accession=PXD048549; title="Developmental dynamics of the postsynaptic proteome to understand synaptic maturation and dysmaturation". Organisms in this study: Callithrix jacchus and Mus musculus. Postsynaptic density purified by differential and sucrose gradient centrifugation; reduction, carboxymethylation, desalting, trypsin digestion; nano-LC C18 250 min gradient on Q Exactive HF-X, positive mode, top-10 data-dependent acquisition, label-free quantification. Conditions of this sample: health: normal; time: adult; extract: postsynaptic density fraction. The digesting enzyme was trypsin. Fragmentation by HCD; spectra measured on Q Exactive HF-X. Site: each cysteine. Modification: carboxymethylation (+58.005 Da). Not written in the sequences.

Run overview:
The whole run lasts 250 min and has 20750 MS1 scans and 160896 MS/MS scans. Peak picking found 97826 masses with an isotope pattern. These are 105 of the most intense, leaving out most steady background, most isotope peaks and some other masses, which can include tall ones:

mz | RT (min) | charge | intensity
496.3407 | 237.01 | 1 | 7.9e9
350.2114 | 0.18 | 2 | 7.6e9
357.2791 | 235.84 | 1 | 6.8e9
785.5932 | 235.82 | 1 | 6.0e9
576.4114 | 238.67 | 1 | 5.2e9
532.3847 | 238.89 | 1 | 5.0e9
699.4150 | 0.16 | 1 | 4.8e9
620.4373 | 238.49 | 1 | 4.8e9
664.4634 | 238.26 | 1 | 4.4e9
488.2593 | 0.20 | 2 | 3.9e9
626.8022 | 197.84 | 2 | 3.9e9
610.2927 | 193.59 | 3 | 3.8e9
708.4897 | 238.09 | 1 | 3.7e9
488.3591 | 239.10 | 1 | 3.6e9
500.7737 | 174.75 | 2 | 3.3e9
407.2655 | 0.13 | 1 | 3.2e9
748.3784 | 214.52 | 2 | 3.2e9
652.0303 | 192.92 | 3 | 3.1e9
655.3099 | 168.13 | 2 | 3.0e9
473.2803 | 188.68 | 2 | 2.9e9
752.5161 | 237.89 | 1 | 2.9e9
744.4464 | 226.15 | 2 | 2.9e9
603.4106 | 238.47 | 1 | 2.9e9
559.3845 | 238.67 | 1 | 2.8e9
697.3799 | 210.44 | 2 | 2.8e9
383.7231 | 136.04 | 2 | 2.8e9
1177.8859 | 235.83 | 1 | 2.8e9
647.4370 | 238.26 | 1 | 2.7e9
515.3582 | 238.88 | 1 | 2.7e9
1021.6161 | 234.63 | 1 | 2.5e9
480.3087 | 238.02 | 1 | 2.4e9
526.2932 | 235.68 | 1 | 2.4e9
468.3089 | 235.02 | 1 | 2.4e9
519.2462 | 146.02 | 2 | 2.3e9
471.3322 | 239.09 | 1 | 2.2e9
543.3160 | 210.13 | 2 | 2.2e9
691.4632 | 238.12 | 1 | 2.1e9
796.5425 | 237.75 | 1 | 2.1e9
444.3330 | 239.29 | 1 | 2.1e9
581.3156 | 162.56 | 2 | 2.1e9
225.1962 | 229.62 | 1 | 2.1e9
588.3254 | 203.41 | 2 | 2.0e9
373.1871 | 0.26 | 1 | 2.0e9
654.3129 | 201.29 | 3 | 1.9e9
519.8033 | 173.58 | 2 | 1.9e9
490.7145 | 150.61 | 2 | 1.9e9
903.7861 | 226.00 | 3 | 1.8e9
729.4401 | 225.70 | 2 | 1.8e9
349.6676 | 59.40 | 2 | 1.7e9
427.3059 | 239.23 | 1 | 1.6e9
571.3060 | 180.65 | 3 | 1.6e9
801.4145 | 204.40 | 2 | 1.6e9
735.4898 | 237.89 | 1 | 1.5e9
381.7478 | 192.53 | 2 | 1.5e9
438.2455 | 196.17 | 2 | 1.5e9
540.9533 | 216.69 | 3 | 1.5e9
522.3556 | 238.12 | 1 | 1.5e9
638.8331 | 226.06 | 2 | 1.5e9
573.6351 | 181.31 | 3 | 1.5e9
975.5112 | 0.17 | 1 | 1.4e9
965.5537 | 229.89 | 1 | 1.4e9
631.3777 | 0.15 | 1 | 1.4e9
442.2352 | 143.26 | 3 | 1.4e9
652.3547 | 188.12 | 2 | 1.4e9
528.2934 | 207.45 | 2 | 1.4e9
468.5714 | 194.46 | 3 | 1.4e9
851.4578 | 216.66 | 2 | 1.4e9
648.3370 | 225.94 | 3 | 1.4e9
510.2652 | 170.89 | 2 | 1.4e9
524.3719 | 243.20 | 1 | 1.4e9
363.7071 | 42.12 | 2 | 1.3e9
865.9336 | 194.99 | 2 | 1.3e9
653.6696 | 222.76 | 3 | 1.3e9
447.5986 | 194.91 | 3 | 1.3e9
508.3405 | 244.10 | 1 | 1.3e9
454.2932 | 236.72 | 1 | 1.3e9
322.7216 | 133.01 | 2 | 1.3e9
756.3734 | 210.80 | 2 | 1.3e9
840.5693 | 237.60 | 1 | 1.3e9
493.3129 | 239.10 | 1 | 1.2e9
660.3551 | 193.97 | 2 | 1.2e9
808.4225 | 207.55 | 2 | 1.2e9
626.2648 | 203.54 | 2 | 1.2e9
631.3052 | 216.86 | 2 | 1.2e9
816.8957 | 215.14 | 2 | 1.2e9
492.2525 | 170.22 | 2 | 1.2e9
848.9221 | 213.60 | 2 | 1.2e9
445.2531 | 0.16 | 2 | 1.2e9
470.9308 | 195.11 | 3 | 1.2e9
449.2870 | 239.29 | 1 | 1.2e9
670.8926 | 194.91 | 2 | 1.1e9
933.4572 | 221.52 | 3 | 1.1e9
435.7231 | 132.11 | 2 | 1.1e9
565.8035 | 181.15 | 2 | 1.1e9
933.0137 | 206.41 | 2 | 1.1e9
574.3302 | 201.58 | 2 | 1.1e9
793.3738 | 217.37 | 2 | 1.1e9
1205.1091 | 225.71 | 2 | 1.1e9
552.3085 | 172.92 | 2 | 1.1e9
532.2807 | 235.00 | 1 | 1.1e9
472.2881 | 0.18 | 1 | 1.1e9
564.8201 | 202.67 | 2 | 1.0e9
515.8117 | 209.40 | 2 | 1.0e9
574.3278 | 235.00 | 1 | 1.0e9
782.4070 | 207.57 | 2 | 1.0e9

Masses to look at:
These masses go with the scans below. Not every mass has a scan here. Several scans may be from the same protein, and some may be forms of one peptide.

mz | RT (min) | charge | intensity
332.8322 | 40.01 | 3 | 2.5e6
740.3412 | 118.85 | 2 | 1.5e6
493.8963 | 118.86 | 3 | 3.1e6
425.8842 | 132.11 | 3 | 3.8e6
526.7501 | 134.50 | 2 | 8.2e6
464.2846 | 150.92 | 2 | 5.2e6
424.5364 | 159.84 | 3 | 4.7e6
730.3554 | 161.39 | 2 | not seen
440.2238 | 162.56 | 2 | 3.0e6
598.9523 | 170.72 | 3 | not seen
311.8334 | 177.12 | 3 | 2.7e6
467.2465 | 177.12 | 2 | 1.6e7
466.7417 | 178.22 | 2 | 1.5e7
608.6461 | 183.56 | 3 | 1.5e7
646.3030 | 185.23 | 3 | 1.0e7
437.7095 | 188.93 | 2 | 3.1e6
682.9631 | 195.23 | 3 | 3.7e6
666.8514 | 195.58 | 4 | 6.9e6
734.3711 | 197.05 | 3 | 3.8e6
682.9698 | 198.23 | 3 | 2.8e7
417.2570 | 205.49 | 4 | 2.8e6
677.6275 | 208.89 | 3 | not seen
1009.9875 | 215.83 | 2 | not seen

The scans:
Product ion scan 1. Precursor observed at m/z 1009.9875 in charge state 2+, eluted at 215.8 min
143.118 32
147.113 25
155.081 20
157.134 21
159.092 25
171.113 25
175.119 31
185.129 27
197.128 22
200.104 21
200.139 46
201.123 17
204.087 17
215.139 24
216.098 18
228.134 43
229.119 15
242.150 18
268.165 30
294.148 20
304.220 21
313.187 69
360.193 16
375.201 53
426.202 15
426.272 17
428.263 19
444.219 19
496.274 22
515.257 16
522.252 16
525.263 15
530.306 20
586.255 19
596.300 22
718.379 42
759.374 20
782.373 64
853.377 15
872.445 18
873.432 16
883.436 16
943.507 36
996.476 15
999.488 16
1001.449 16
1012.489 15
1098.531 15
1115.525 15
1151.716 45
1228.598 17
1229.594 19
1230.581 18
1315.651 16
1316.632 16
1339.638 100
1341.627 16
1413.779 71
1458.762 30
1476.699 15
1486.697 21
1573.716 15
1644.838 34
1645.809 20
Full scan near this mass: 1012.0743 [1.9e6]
Peak identities: 147.113 -> y(1) | 200.139 -> a(2) | 228.134 -> b(2) | 375.201 -> b(3) | 515.257 -> b(5)-H2O | 596.300 -> y(5) | 759.374 -> b(7)-H2O | 883.436 -> y(8) | 1012.489 -> y(9) | 1339.638 -> y(12) | 1486.697 -> y(13) | 1573.716 -> y(14)
Top hit: NLFASFPTEESSINSTFK [99%]

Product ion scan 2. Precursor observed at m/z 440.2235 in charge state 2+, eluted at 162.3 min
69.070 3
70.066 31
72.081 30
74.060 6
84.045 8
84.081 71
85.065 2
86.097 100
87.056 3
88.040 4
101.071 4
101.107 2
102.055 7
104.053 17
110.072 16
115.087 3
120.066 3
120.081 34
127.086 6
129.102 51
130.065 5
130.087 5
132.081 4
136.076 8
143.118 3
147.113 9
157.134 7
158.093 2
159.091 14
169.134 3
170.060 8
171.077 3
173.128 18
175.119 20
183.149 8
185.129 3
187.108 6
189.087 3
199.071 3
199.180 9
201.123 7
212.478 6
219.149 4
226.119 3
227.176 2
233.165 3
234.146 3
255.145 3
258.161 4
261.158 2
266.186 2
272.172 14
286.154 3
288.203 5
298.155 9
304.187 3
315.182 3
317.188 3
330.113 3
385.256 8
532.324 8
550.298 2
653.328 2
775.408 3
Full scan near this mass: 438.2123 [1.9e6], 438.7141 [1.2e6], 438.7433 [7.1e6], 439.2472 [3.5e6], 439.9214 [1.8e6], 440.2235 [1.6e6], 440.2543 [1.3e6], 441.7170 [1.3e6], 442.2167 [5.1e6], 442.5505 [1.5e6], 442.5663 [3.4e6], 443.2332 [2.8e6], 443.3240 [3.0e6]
Peak identities: 70.066 -> imm. P | 84.045 -> imm. E-H2O | 86.097 -> imm. L/I | 102.055 -> a(1) | 104.053 -> imm. M | 120.081 -> imm. F | 158.093 -> y(1)-NH3 | 175.119 -> y(1) | 189.087 -> a(2) | 199.071 -> b(2)-H2O | 255.145 -> y(2)-NH3 | 272.172 -> y(2) | 330.113 -> b(3)-H2O | 385.256 -> y(3) | 532.324 -> y(4)
Top hit: ESMFLPR [95%]

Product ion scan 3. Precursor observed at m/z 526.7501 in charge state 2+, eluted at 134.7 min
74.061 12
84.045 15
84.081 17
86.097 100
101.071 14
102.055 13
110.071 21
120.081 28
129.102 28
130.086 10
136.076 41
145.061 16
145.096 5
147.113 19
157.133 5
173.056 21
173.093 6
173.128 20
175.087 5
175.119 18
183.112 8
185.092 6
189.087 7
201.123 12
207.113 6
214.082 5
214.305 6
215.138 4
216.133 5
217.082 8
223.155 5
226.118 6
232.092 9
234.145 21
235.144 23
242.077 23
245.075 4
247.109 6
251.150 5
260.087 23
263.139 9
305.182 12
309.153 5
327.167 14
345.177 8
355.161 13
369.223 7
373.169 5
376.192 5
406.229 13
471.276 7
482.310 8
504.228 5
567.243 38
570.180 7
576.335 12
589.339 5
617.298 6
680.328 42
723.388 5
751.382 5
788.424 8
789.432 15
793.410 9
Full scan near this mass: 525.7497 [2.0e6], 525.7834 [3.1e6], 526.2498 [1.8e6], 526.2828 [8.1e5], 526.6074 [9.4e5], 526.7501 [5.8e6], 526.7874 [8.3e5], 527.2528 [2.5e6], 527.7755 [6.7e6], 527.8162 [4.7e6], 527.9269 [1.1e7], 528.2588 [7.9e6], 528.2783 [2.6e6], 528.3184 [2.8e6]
Peak identities: 74.061 -> imm. T | 84.081 -> imm. K-NH3 | 86.097 -> imm. L/I | 129.102 -> y(1)-H2O | 130.086 -> y(1)-NH3 | 145.061 -> a(2) | 145.096 -> internal TA-CO | 147.113 -> y(1) | 173.056 -> b(2) | 173.093 -> internal TA | 173.128 -> internal SL-CO | 183.112 -> internal SL-H2O | 201.123 -> internal SL | 216.133 -> y(2)-H2O | 232.092 -> a(3) | 234.145 -> y(2) | 242.077 -> b(3)-H2O | 260.087 -> b(3) | 305.182 -> y(3) | 345.177 -> a(4) | 355.161 -> b(4)-H2O | 373.169 -> b(4) | 406.229 -> y(4) | 567.243 -> y(5) | 680.328 -> y(6) | 793.410 -> y(7)
Top hit: N(deam)GSLICTASK [99%]

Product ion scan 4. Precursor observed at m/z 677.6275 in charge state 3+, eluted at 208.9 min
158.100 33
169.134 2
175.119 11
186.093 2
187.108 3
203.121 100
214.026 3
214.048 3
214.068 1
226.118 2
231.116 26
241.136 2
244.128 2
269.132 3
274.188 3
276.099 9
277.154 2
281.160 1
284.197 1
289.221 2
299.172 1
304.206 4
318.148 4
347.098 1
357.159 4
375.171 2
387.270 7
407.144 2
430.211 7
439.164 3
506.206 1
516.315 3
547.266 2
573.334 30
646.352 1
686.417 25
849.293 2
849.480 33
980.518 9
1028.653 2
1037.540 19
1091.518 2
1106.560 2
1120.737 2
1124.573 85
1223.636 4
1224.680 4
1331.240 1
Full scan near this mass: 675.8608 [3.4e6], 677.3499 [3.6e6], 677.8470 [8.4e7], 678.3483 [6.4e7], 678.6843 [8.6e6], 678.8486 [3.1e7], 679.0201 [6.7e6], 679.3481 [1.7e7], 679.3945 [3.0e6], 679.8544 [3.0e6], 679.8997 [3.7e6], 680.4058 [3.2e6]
Peak identities: no assignments
Top hit: no confident match

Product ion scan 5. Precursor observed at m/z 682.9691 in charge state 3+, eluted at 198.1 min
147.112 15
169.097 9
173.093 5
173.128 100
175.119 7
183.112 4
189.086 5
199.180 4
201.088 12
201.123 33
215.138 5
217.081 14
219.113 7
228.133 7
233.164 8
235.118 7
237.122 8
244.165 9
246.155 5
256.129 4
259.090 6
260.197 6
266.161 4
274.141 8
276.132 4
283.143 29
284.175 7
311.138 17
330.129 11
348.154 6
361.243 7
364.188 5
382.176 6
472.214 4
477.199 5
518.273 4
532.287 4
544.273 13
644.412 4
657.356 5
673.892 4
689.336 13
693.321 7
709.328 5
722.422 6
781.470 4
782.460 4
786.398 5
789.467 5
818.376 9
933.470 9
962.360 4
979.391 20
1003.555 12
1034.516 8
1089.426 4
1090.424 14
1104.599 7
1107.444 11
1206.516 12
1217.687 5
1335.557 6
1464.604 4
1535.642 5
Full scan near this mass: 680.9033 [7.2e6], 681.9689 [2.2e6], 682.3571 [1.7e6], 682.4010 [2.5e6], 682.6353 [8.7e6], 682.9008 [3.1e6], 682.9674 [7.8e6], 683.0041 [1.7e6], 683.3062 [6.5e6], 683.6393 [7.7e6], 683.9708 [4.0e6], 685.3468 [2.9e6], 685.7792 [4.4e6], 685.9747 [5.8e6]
Peak identities: 147.112 -> y(1) | 173.093 -> internal AE-CO | 173.128 -> a(2) | 183.112 -> b(2)-H2O | 201.088 -> internal AE | 201.123 -> b(2) | 219.113 -> internal FA | 228.133 -> internal VQ | 259.090 -> internal EE | 266.161 -> y(2)-H2O | 283.143 -> internal YF-CO | 284.175 -> y(2) | 311.138 -> internal YF | 330.129 -> internal AEE | 348.154 -> internal FAE | 364.188 -> b(3) | 382.176 -> internal YFA | 477.199 -> internal FAEE | 518.273 -> y(4) | 689.336 -> y(6) | 693.321 -> b(6)-H2O | 818.376 -> y(7) | 962.360 -> y(8)-NH3 | 979.391 -> y(8) | 1089.426 -> y(9)-H2O | 1090.424 -> y(9)-NH3 | 1107.444 -> y(9) | 1206.516 -> y(10) | 1335.557 -> y(11) | 1464.604 -> y(12) | 1535.642 -> y(13)
Top hit: TVYFAEEVQCEGNSFHK with an M+1 precursor [99%]

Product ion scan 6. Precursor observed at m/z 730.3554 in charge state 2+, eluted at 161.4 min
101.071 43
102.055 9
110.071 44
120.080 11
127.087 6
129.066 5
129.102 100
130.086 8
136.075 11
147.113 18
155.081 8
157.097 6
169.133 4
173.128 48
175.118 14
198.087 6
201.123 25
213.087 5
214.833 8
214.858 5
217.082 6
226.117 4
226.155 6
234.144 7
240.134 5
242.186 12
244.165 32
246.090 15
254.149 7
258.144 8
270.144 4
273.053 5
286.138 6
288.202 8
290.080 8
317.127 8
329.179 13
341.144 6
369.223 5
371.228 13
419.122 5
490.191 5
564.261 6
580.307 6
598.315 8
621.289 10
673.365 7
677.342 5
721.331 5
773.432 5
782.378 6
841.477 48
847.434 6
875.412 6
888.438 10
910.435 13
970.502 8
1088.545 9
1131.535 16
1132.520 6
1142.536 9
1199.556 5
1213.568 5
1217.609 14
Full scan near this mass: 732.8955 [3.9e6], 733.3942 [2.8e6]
Peak identities: 101.071 -> imm. Q | 102.055 -> imm. E | 129.102 -> y(1)-H2O | 130.086 -> y(1)-NH3 | 147.113 -> y(1) | 173.128 -> a(2) | 201.123 -> b(2) | 226.155 -> y(2)-H2O | 244.165 -> y(2) | 270.144 -> internal PAT | 329.179 -> b(3) | 419.122 -> internal QCE | 490.191 -> b(4) | 598.315 -> internal PATNTL | 621.289 -> y(11)-H2O++ | 841.477 -> y(8) | 1131.535 -> y(10)
Top hit: SLQCEPATNTLPK [99%]

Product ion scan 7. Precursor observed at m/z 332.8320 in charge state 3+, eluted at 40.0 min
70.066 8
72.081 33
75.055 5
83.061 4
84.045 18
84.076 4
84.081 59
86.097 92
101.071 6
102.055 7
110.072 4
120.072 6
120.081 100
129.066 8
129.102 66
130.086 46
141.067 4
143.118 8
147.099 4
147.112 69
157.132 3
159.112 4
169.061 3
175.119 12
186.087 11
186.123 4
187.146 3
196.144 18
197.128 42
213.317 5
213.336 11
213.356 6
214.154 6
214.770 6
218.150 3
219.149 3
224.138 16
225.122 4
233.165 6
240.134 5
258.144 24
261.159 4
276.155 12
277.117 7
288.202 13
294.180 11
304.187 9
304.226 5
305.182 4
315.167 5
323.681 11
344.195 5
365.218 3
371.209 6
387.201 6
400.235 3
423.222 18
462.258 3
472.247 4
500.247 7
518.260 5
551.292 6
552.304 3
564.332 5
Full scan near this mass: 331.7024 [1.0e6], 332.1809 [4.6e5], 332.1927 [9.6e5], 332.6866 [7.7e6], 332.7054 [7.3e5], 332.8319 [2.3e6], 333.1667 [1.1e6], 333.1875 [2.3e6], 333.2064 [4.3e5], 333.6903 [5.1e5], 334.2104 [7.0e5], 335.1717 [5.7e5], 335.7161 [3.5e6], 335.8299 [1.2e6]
Peak identities: no assignments
Top hit: no peptide assigned

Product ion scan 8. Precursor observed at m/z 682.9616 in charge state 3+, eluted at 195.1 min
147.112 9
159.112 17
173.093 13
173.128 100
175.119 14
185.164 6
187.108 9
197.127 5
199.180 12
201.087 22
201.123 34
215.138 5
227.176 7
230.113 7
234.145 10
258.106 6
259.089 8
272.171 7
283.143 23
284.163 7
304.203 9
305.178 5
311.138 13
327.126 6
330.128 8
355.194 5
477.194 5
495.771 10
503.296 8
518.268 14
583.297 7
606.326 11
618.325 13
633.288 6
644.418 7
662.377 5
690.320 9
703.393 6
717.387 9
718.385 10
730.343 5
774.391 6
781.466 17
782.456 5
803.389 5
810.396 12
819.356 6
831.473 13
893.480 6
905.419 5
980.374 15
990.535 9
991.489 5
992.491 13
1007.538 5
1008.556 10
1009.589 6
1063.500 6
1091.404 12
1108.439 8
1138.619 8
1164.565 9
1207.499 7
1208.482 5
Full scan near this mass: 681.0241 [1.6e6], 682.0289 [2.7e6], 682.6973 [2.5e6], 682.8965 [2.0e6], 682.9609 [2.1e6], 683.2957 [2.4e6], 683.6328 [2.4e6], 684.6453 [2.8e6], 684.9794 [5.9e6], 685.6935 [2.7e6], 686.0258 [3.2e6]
Peak identities: 147.112 -> y(1) | 173.128 -> a(2) | 201.123 -> b(2) | 330.128 -> internal AEE | 477.194 -> internal FAEE | 518.268 -> y(4) | 633.288 -> y(5) | 690.320 -> y(6) | 819.356 -> y(7) | 980.374 -> y(8) | 1091.404 -> y(9)-NH3 | 1108.439 -> y(9) | 1207.499 -> y(10)
Top hit: TVYFAEEVQCEGN(deam)SFHK [98%]

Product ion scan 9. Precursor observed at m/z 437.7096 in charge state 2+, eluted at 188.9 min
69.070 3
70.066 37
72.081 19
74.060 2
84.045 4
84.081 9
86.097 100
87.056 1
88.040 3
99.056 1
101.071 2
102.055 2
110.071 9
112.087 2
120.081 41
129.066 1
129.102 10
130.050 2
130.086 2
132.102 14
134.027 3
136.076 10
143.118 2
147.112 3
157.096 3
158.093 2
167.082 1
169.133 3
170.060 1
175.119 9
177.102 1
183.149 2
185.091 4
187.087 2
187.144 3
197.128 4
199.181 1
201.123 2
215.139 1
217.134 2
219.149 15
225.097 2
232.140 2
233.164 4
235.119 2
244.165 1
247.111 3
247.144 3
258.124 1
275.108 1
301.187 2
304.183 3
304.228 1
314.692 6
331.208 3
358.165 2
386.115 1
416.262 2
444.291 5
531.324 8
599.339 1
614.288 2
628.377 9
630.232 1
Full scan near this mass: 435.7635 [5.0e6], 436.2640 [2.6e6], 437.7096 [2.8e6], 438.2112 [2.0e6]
Peak identities: 70.066 -> imm. P | 86.097 -> imm. L/I | 110.071 -> imm. H | 120.081 -> imm. F | 132.102 -> y(1) | 217.134 -> a(2) | 225.097 -> internal HS | 235.119 -> internal PH | 247.111 -> internal CL-CO | 275.108 -> internal CL | 386.115 -> internal HSC | 630.232 -> b(5)
Top hit: FPHSCLL [30%]

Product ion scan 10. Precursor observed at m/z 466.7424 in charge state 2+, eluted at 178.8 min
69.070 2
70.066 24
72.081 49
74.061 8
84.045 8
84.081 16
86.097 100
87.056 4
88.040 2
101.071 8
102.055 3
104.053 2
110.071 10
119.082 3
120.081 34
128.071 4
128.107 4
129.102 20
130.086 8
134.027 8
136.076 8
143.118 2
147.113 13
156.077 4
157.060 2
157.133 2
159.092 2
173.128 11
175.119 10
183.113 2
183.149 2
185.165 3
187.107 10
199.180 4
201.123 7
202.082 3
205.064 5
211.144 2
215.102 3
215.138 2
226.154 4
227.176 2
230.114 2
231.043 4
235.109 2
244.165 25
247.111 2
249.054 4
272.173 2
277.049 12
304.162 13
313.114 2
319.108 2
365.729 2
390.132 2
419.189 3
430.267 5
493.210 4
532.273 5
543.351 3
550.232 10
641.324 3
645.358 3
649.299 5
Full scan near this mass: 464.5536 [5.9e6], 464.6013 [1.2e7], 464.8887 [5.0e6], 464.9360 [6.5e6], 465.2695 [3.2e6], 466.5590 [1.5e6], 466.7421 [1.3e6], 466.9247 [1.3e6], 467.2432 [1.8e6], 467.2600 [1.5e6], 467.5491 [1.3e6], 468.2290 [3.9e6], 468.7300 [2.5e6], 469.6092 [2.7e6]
Peak identities: 70.066 -> imm. P | 72.081 -> imm. V | 84.081 -> imm. K-NH3 | 86.097 -> imm. L/I | 88.040 -> imm. D | 129.102 -> y(1)-H2O | 130.086 -> y(1)-NH3 | 134.027 -> a(1) | 147.113 -> y(1) | 173.128 -> internal IS-CO | 183.113 -> internal IS-H2O | 187.107 -> internal SV | 199.180 -> internal LI-CO | 201.123 -> internal IS | 226.154 -> y(2)-H2O | 227.176 -> internal LI | 244.165 -> y(2) | 249.054 -> a(2) | 277.049 -> b(2) | 390.132 -> b(3) | 430.267 -> y(4) | 543.351 -> y(5)
Top hit: CDLISVPK [99%]

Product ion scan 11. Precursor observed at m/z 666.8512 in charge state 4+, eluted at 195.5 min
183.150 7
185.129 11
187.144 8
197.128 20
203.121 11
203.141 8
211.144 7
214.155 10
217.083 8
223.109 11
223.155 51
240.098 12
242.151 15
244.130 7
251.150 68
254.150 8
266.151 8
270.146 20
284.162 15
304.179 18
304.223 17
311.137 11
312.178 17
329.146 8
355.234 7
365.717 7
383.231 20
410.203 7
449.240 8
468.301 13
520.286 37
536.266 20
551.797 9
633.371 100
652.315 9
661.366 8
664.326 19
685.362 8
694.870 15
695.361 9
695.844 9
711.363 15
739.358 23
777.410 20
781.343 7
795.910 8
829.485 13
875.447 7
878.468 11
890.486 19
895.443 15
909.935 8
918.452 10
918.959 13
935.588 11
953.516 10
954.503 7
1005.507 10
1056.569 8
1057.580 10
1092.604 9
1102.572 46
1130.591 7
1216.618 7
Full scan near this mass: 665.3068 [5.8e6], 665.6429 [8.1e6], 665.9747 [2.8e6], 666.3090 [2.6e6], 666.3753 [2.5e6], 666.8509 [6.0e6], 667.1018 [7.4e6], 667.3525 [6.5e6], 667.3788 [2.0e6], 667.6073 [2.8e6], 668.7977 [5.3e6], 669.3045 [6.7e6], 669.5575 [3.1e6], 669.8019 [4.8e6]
Peak identities: 183.150 -> internal IP-CO | 185.129 -> internal AL | 197.128 -> internal PV | 211.144 -> internal IP | 214.155 -> internal LQ-CO | 223.155 -> a(2) | 242.151 -> internal LQ | 244.130 -> internal VSG | 251.150 -> b(2) | 266.151 -> internal PVS-H2O | 270.146 -> internal PTA | 284.162 -> internal PVS | 312.178 -> y(2) | 355.234 -> internal LLQ | 365.717 -> b(7)++ | 383.231 -> internal IPTA | 449.240 -> y(3) | 520.286 -> b(5) | 536.266 -> y(4) | 551.797 -> y(9)++ | 633.371 -> b(6) | 664.326 -> y(5) | 695.844 -> y(12)++ | 739.358 -> y(13)++ | 777.410 -> y(6) | 795.910 -> y(14)++ | 829.485 -> b(8) | 890.486 -> y(7) | 909.935 -> y(17)-NH3++ | 918.452 -> y(17)++ | 918.959 -> y(17)++ isotope | 1005.507 -> y(8) | 1056.569 -> b(11)-H2O | 1057.580 -> b(11)-H2O isotope | 1102.572 -> y(9) | 1216.618 -> y(10)
Top hit: HIPTALPVSGTLSSSNPDLLQSHHR [99%]

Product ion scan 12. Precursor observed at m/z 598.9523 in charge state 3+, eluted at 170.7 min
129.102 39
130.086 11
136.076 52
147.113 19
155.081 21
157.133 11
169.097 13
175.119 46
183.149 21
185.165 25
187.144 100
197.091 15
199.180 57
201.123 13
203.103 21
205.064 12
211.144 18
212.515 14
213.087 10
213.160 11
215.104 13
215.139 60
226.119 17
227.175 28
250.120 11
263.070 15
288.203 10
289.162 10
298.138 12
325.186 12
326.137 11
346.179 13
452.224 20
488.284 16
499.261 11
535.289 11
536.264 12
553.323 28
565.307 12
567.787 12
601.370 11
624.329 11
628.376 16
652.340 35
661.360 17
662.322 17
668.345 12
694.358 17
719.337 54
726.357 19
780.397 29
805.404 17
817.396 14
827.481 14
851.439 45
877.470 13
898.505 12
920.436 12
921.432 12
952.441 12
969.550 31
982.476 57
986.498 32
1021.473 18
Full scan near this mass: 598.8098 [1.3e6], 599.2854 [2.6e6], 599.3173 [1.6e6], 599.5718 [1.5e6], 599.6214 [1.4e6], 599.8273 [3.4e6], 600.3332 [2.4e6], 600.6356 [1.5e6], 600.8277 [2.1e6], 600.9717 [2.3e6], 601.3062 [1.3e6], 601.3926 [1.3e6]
Peak identities: no assignments
Top hit: no peptide assigned
Several fragments fit a peptide of similar m/z: TLMAQSIYGGR/2 at m/z 598.81, with 175.119 -> y(1) | 215.139 -> b(2) | 289.162 -> y(3) | 346.179 -> b(3) | 452.224 -> y(4) | 565.307 -> y(5) | 652.340 -> y(6) | 780.397 -> y(7) | 851.439 -> y(8) | 982.476 -> y(9)

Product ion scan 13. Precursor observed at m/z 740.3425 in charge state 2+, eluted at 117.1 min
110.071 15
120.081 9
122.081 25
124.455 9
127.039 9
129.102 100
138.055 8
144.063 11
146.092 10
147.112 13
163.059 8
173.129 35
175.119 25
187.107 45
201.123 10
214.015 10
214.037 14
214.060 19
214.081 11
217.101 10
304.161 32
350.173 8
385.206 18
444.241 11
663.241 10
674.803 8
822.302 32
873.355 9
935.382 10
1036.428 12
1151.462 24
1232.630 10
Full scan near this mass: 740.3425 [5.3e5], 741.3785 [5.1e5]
Peak identities: 173.129 -> a(2) | 175.119 -> y(1) | 201.123 -> b(2) | 304.161 -> y(2) | 444.241 -> b(4) | 822.302 -> y(6) | 935.382 -> y(7) | 1036.428 -> y(8) | 1151.462 -> y(9)
Top hit: SIKDTICNQDER [99%]

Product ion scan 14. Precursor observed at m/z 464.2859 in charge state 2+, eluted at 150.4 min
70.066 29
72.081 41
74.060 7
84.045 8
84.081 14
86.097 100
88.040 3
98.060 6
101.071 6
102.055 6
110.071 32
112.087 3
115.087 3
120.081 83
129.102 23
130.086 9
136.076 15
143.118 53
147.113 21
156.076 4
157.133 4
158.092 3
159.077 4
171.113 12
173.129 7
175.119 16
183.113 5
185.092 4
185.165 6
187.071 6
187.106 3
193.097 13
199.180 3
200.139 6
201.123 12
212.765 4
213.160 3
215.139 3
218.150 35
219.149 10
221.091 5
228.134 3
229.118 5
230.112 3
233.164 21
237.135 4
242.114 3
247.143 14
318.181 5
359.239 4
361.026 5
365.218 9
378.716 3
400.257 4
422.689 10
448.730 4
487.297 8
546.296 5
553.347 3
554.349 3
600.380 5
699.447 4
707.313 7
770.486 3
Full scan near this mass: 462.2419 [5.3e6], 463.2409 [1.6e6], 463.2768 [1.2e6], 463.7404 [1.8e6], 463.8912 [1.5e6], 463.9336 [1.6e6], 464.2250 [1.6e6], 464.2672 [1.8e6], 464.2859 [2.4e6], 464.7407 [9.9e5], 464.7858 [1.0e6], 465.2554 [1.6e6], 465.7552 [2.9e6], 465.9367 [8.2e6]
Peak identities: 72.081 -> imm. V | 84.045 -> imm. E-H2O | 86.097 -> imm. L/I | 101.071 -> imm. Q | 102.055 -> a(1) | 112.087 -> imm. R-NH3 | 158.092 -> y(1)-NH3 | 175.119 -> y(1) | 201.123 -> a(2) | 229.118 -> b(2) | 359.239 -> y(3) | 487.297 -> y(4) | 600.380 -> y(5) | 699.447 -> y(6)
Top hit: EVVIQAIR [99%]

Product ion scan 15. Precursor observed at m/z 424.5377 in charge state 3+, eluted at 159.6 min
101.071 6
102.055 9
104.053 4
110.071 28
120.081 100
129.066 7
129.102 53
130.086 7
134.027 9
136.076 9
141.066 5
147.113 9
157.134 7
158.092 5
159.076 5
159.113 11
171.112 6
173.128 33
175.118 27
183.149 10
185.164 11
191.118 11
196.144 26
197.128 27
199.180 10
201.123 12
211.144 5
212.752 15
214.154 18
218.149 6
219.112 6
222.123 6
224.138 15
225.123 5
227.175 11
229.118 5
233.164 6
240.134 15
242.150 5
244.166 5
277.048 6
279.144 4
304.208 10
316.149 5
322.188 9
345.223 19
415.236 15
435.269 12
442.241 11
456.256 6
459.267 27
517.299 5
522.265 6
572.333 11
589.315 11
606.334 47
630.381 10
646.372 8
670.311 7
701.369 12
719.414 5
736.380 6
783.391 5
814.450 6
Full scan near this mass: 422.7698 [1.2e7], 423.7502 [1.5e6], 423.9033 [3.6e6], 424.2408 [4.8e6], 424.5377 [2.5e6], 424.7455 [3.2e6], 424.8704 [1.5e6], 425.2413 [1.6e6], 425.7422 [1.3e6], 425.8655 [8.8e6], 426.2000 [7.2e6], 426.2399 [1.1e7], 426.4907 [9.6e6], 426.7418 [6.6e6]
Peak identities: 102.055 -> imm. E | 110.071 -> imm. H | 129.102 -> y(1)-H2O | 130.086 -> y(1)-NH3 | 134.027 -> a(1) | 147.113 -> y(1) | 277.048 -> b(2) | 670.311 -> y(6) | 783.391 -> y(7)
Top hit: CDLVLDAAHEK [90%]

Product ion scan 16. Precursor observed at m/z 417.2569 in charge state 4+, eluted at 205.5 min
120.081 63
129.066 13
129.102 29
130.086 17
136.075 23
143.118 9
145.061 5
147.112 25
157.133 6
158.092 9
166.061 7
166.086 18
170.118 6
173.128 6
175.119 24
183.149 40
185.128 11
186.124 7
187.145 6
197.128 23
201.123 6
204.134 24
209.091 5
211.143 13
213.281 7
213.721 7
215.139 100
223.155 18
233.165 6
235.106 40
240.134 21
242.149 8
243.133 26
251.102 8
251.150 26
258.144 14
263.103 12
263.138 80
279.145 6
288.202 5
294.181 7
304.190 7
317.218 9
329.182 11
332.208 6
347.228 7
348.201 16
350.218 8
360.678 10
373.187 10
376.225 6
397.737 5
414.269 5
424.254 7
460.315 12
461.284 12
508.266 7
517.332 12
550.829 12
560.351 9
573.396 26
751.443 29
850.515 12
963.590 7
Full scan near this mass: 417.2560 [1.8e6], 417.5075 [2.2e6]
Peak identities: 129.102 -> y(1)-H2O | 130.086 -> y(1)-NH3 | 147.112 -> y(1) | 186.124 -> y(2)-H2O | 201.123 -> y(4)-NH3++ | 204.134 -> y(2) | 215.139 -> a(2) | 243.133 -> b(2) | 251.150 -> y(7)+++ | 317.218 -> y(3) | 348.201 -> internal PIH | 350.218 -> internal HIV | 376.225 -> y(7)++ | 461.284 -> internal IPIH | 517.332 -> y(5) | 550.829 -> y(10)++ | 560.351 -> internal PIHIV | 751.443 -> y(7) | 850.515 -> y(8) | 963.590 -> y(9)
Top hit: IEIPIHIVPHVTIGK [99%]

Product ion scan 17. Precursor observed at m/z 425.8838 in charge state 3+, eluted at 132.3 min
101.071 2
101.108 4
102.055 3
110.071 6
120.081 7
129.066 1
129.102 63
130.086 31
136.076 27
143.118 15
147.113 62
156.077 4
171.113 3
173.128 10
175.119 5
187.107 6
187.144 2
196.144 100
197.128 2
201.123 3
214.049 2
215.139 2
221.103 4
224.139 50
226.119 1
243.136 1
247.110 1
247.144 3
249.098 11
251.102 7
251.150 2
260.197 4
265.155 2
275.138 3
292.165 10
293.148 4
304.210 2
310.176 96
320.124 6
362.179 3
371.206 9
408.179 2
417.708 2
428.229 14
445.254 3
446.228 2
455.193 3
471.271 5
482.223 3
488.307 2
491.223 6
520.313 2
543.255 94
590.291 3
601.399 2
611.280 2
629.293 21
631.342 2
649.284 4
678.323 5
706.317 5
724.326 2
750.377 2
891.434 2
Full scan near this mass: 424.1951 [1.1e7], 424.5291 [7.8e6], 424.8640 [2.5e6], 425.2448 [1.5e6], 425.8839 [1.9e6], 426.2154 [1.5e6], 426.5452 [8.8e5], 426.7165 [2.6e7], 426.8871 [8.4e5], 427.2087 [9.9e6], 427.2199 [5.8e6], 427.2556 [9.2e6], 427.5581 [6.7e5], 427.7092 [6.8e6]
Peak identities: 101.108 -> imm. K | 102.055 -> imm. E | 143.118 -> a(2) | 171.113 -> b(2) | 175.119 -> y(1) | 446.228 -> y(7)++ | 482.223 -> b(5)-NH3 | 891.434 -> y(7)
Top hit: GLDVNKCEIAR [40%]

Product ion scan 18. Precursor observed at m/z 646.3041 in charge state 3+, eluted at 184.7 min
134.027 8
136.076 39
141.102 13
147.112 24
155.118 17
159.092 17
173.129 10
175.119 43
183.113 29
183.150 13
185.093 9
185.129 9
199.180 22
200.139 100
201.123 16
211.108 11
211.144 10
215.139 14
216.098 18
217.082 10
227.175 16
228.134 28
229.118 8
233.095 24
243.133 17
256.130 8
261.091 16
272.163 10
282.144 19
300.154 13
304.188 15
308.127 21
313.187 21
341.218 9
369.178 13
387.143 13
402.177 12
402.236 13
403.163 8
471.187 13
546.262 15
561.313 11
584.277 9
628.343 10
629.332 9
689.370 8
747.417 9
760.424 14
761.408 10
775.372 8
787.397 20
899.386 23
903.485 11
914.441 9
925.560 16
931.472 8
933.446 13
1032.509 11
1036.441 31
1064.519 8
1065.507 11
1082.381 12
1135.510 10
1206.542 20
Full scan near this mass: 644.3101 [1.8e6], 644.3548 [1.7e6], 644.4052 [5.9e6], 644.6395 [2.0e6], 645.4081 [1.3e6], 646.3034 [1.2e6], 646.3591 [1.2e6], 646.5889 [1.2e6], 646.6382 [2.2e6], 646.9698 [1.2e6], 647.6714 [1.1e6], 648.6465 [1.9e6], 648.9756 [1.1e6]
Peak identities: 136.076 -> imm. Y | 147.112 -> y(1) | 200.139 -> a(2) | 211.108 -> b(2)-NH3 | 228.134 -> b(2) | 308.127 -> y(2) | 471.187 -> y(3) | 584.277 -> y(4) | 899.386 -> y(7) | 1036.441 -> y(8) | 1135.510 -> y(9) | 1206.542 -> y(10)
Top hit: NLDSTTVAVHGEEIYCK [99%]

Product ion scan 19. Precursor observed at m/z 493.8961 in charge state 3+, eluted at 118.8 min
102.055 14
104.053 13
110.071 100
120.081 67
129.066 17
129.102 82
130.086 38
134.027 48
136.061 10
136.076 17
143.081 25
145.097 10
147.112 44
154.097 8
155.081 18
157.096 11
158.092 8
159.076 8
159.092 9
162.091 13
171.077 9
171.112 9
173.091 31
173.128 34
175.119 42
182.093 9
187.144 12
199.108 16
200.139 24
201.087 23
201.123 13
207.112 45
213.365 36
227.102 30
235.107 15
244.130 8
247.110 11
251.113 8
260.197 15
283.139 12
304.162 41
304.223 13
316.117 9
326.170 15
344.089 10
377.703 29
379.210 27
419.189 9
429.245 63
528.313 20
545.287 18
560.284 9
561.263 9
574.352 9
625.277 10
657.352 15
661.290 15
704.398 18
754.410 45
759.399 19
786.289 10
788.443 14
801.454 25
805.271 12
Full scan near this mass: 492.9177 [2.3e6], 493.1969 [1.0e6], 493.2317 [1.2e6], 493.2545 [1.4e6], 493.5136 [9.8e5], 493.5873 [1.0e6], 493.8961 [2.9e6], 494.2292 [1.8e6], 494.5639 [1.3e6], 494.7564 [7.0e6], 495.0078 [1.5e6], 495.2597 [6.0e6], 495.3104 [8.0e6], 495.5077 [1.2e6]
The same neutral mass as scan 13, in a different charge state, but 2 min later. Shared peaks include that scan's b(2), y(1) and y(2).
Peak identities: 102.055 -> imm. E | 158.092 -> y(1)-NH3 | 173.128 -> a(2) | 175.119 -> y(1) | 201.123 -> b(2) | 304.162 -> y(2) | 419.189 -> y(3) | 545.287 -> b(5) | 661.290 -> y(5) | 805.271 -> y(6)-NH3
Top hit: SIKDTICNQDER [90%]

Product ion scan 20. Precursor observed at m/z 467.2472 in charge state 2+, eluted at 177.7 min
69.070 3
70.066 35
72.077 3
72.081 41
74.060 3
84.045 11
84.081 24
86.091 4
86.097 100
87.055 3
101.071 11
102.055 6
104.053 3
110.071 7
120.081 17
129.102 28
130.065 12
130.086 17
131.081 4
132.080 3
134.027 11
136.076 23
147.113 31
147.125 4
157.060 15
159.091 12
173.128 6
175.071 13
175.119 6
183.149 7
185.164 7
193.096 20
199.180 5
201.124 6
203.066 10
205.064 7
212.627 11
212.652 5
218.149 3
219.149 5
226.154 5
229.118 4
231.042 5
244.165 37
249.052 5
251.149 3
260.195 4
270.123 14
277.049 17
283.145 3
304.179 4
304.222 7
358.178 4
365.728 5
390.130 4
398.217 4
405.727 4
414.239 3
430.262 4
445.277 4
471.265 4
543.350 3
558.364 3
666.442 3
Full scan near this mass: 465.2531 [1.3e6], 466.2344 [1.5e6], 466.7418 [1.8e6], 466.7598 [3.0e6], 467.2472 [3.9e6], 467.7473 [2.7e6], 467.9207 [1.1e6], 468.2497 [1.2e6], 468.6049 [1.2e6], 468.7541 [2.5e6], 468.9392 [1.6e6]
Peak identities: 70.066 -> imm. P | 72.081 -> imm. V | 84.081 -> imm. K-NH3 | 86.097 -> imm. L/I | 129.102 -> y(1)-H2O | 130.086 -> y(1)-NH3 | 134.027 -> a(1) | 147.113 -> y(1) | 173.128 -> internal IS-CO | 201.124 -> internal IS | 226.154 -> y(2)-H2O | 229.118 -> internal DL | 244.165 -> y(2) | 249.052 -> a(2) | 277.049 -> b(2) | 390.130 -> b(3) | 430.262 -> y(4) | 543.350 -> y(5)
Top hit: CDLISVPK with an M+1 precursor [90%]

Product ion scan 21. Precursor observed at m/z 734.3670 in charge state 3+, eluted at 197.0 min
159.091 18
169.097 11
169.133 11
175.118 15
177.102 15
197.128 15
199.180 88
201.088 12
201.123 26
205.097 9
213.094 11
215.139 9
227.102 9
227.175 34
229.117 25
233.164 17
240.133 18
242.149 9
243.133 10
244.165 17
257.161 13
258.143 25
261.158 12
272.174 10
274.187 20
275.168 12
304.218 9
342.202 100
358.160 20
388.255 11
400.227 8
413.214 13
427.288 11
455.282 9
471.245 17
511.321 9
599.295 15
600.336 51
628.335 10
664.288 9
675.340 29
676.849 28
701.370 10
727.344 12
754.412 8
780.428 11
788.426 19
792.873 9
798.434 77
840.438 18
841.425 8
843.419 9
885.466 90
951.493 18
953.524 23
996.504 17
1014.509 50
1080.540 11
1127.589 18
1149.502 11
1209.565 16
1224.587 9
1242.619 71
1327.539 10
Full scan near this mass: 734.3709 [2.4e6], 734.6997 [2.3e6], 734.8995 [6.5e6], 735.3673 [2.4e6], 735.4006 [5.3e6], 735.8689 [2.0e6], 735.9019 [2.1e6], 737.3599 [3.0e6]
Peak identities: no assignments
Top hit: no peptide assigned
Several fragments fit a peptide of similar m/z: LIDLESPTPDLQK/2 at m/z 734.90, with 227.175 -> b(2) | 342.202 -> b(3) | 388.255 -> y(3) | 600.336 -> y(5) | 798.434 -> y(7) | 885.466 -> y(8) | 1014.509 -> y(9) | 1127.589 -> y(10) | 1242.619 -> y(11)

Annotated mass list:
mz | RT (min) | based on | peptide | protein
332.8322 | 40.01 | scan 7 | no label | -
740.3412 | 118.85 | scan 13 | SIKDTICNQDER | CORO1C
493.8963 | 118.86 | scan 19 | SIKDTICNQDER | CORO1C
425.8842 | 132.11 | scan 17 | GLDVNKCEIAR (only a guess) | CORO1C, if the peptide is right
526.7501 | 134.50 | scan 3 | N(deam)GSLICTASK | CORO1C
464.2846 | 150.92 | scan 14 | EVVIQAIR | RAPGEF2
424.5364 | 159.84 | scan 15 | CDLVLDAAHEK | Atxn2
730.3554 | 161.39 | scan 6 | SLQCEPATNTLPK | RAPGEF2
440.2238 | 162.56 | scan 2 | ESMFLPR | RAPGEF2
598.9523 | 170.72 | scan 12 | no label | -
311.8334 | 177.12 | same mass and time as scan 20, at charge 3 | CDLISVPK with an M+1 precursor | CORO1C
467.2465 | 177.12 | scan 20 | CDLISVPK with an M+1 precursor | CORO1C
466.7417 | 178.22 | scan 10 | CDLISVPK | CORO1C
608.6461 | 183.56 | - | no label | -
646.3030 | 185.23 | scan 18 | NLDSTTVAVHGEEIYCK | Csrp1
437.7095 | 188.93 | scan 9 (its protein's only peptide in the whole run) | FPHSCLL (only a guess) | NARS2, if the peptide is right (rests on one peptide)
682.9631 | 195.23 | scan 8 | TVYFAEEVQCEGN(deam)SFHK | Csrp1
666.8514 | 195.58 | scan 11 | HIPTALPVSGTLSSSNPDLLQSHHR | RAPGEF2
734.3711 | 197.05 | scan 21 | no label | -
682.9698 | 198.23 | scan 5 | TVYFAEEVQCEGNSFHK with an M+1 precursor | Csrp1
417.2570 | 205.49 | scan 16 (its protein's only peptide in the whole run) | IEIPIHIVPHVTIGK | BRCC3 (rests on one peptide)
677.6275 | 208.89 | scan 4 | no label | -
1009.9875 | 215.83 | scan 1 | NLFASFPTEESSINSTFK | RANBP2

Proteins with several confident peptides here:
- Scans 2, 6, 11 and 14: 4 peptides of Rap guanine nucleotide exchange factor 2 (RAPGEF2, A0A2R8M843). These scans cover residues 113-119, 799-823, 860-867 and 1225-1237 of its 1752 residues.
- Scans 3, 10, 13, 19 and 20: 3 peptides of Coronin (CORO1C, F6VNZ9). These scans cover residues 238-247, 473-480 and 503-514 of its 527 residues. Scan 17 may belong here too.
- Scans 5, 8 and 18: 2 peptides of Cysteine and glycine-rich protein 1 (Csrp1, P97315, Mus musculus). These scans cover residues 16-32 and 43-59 of its 193 residues.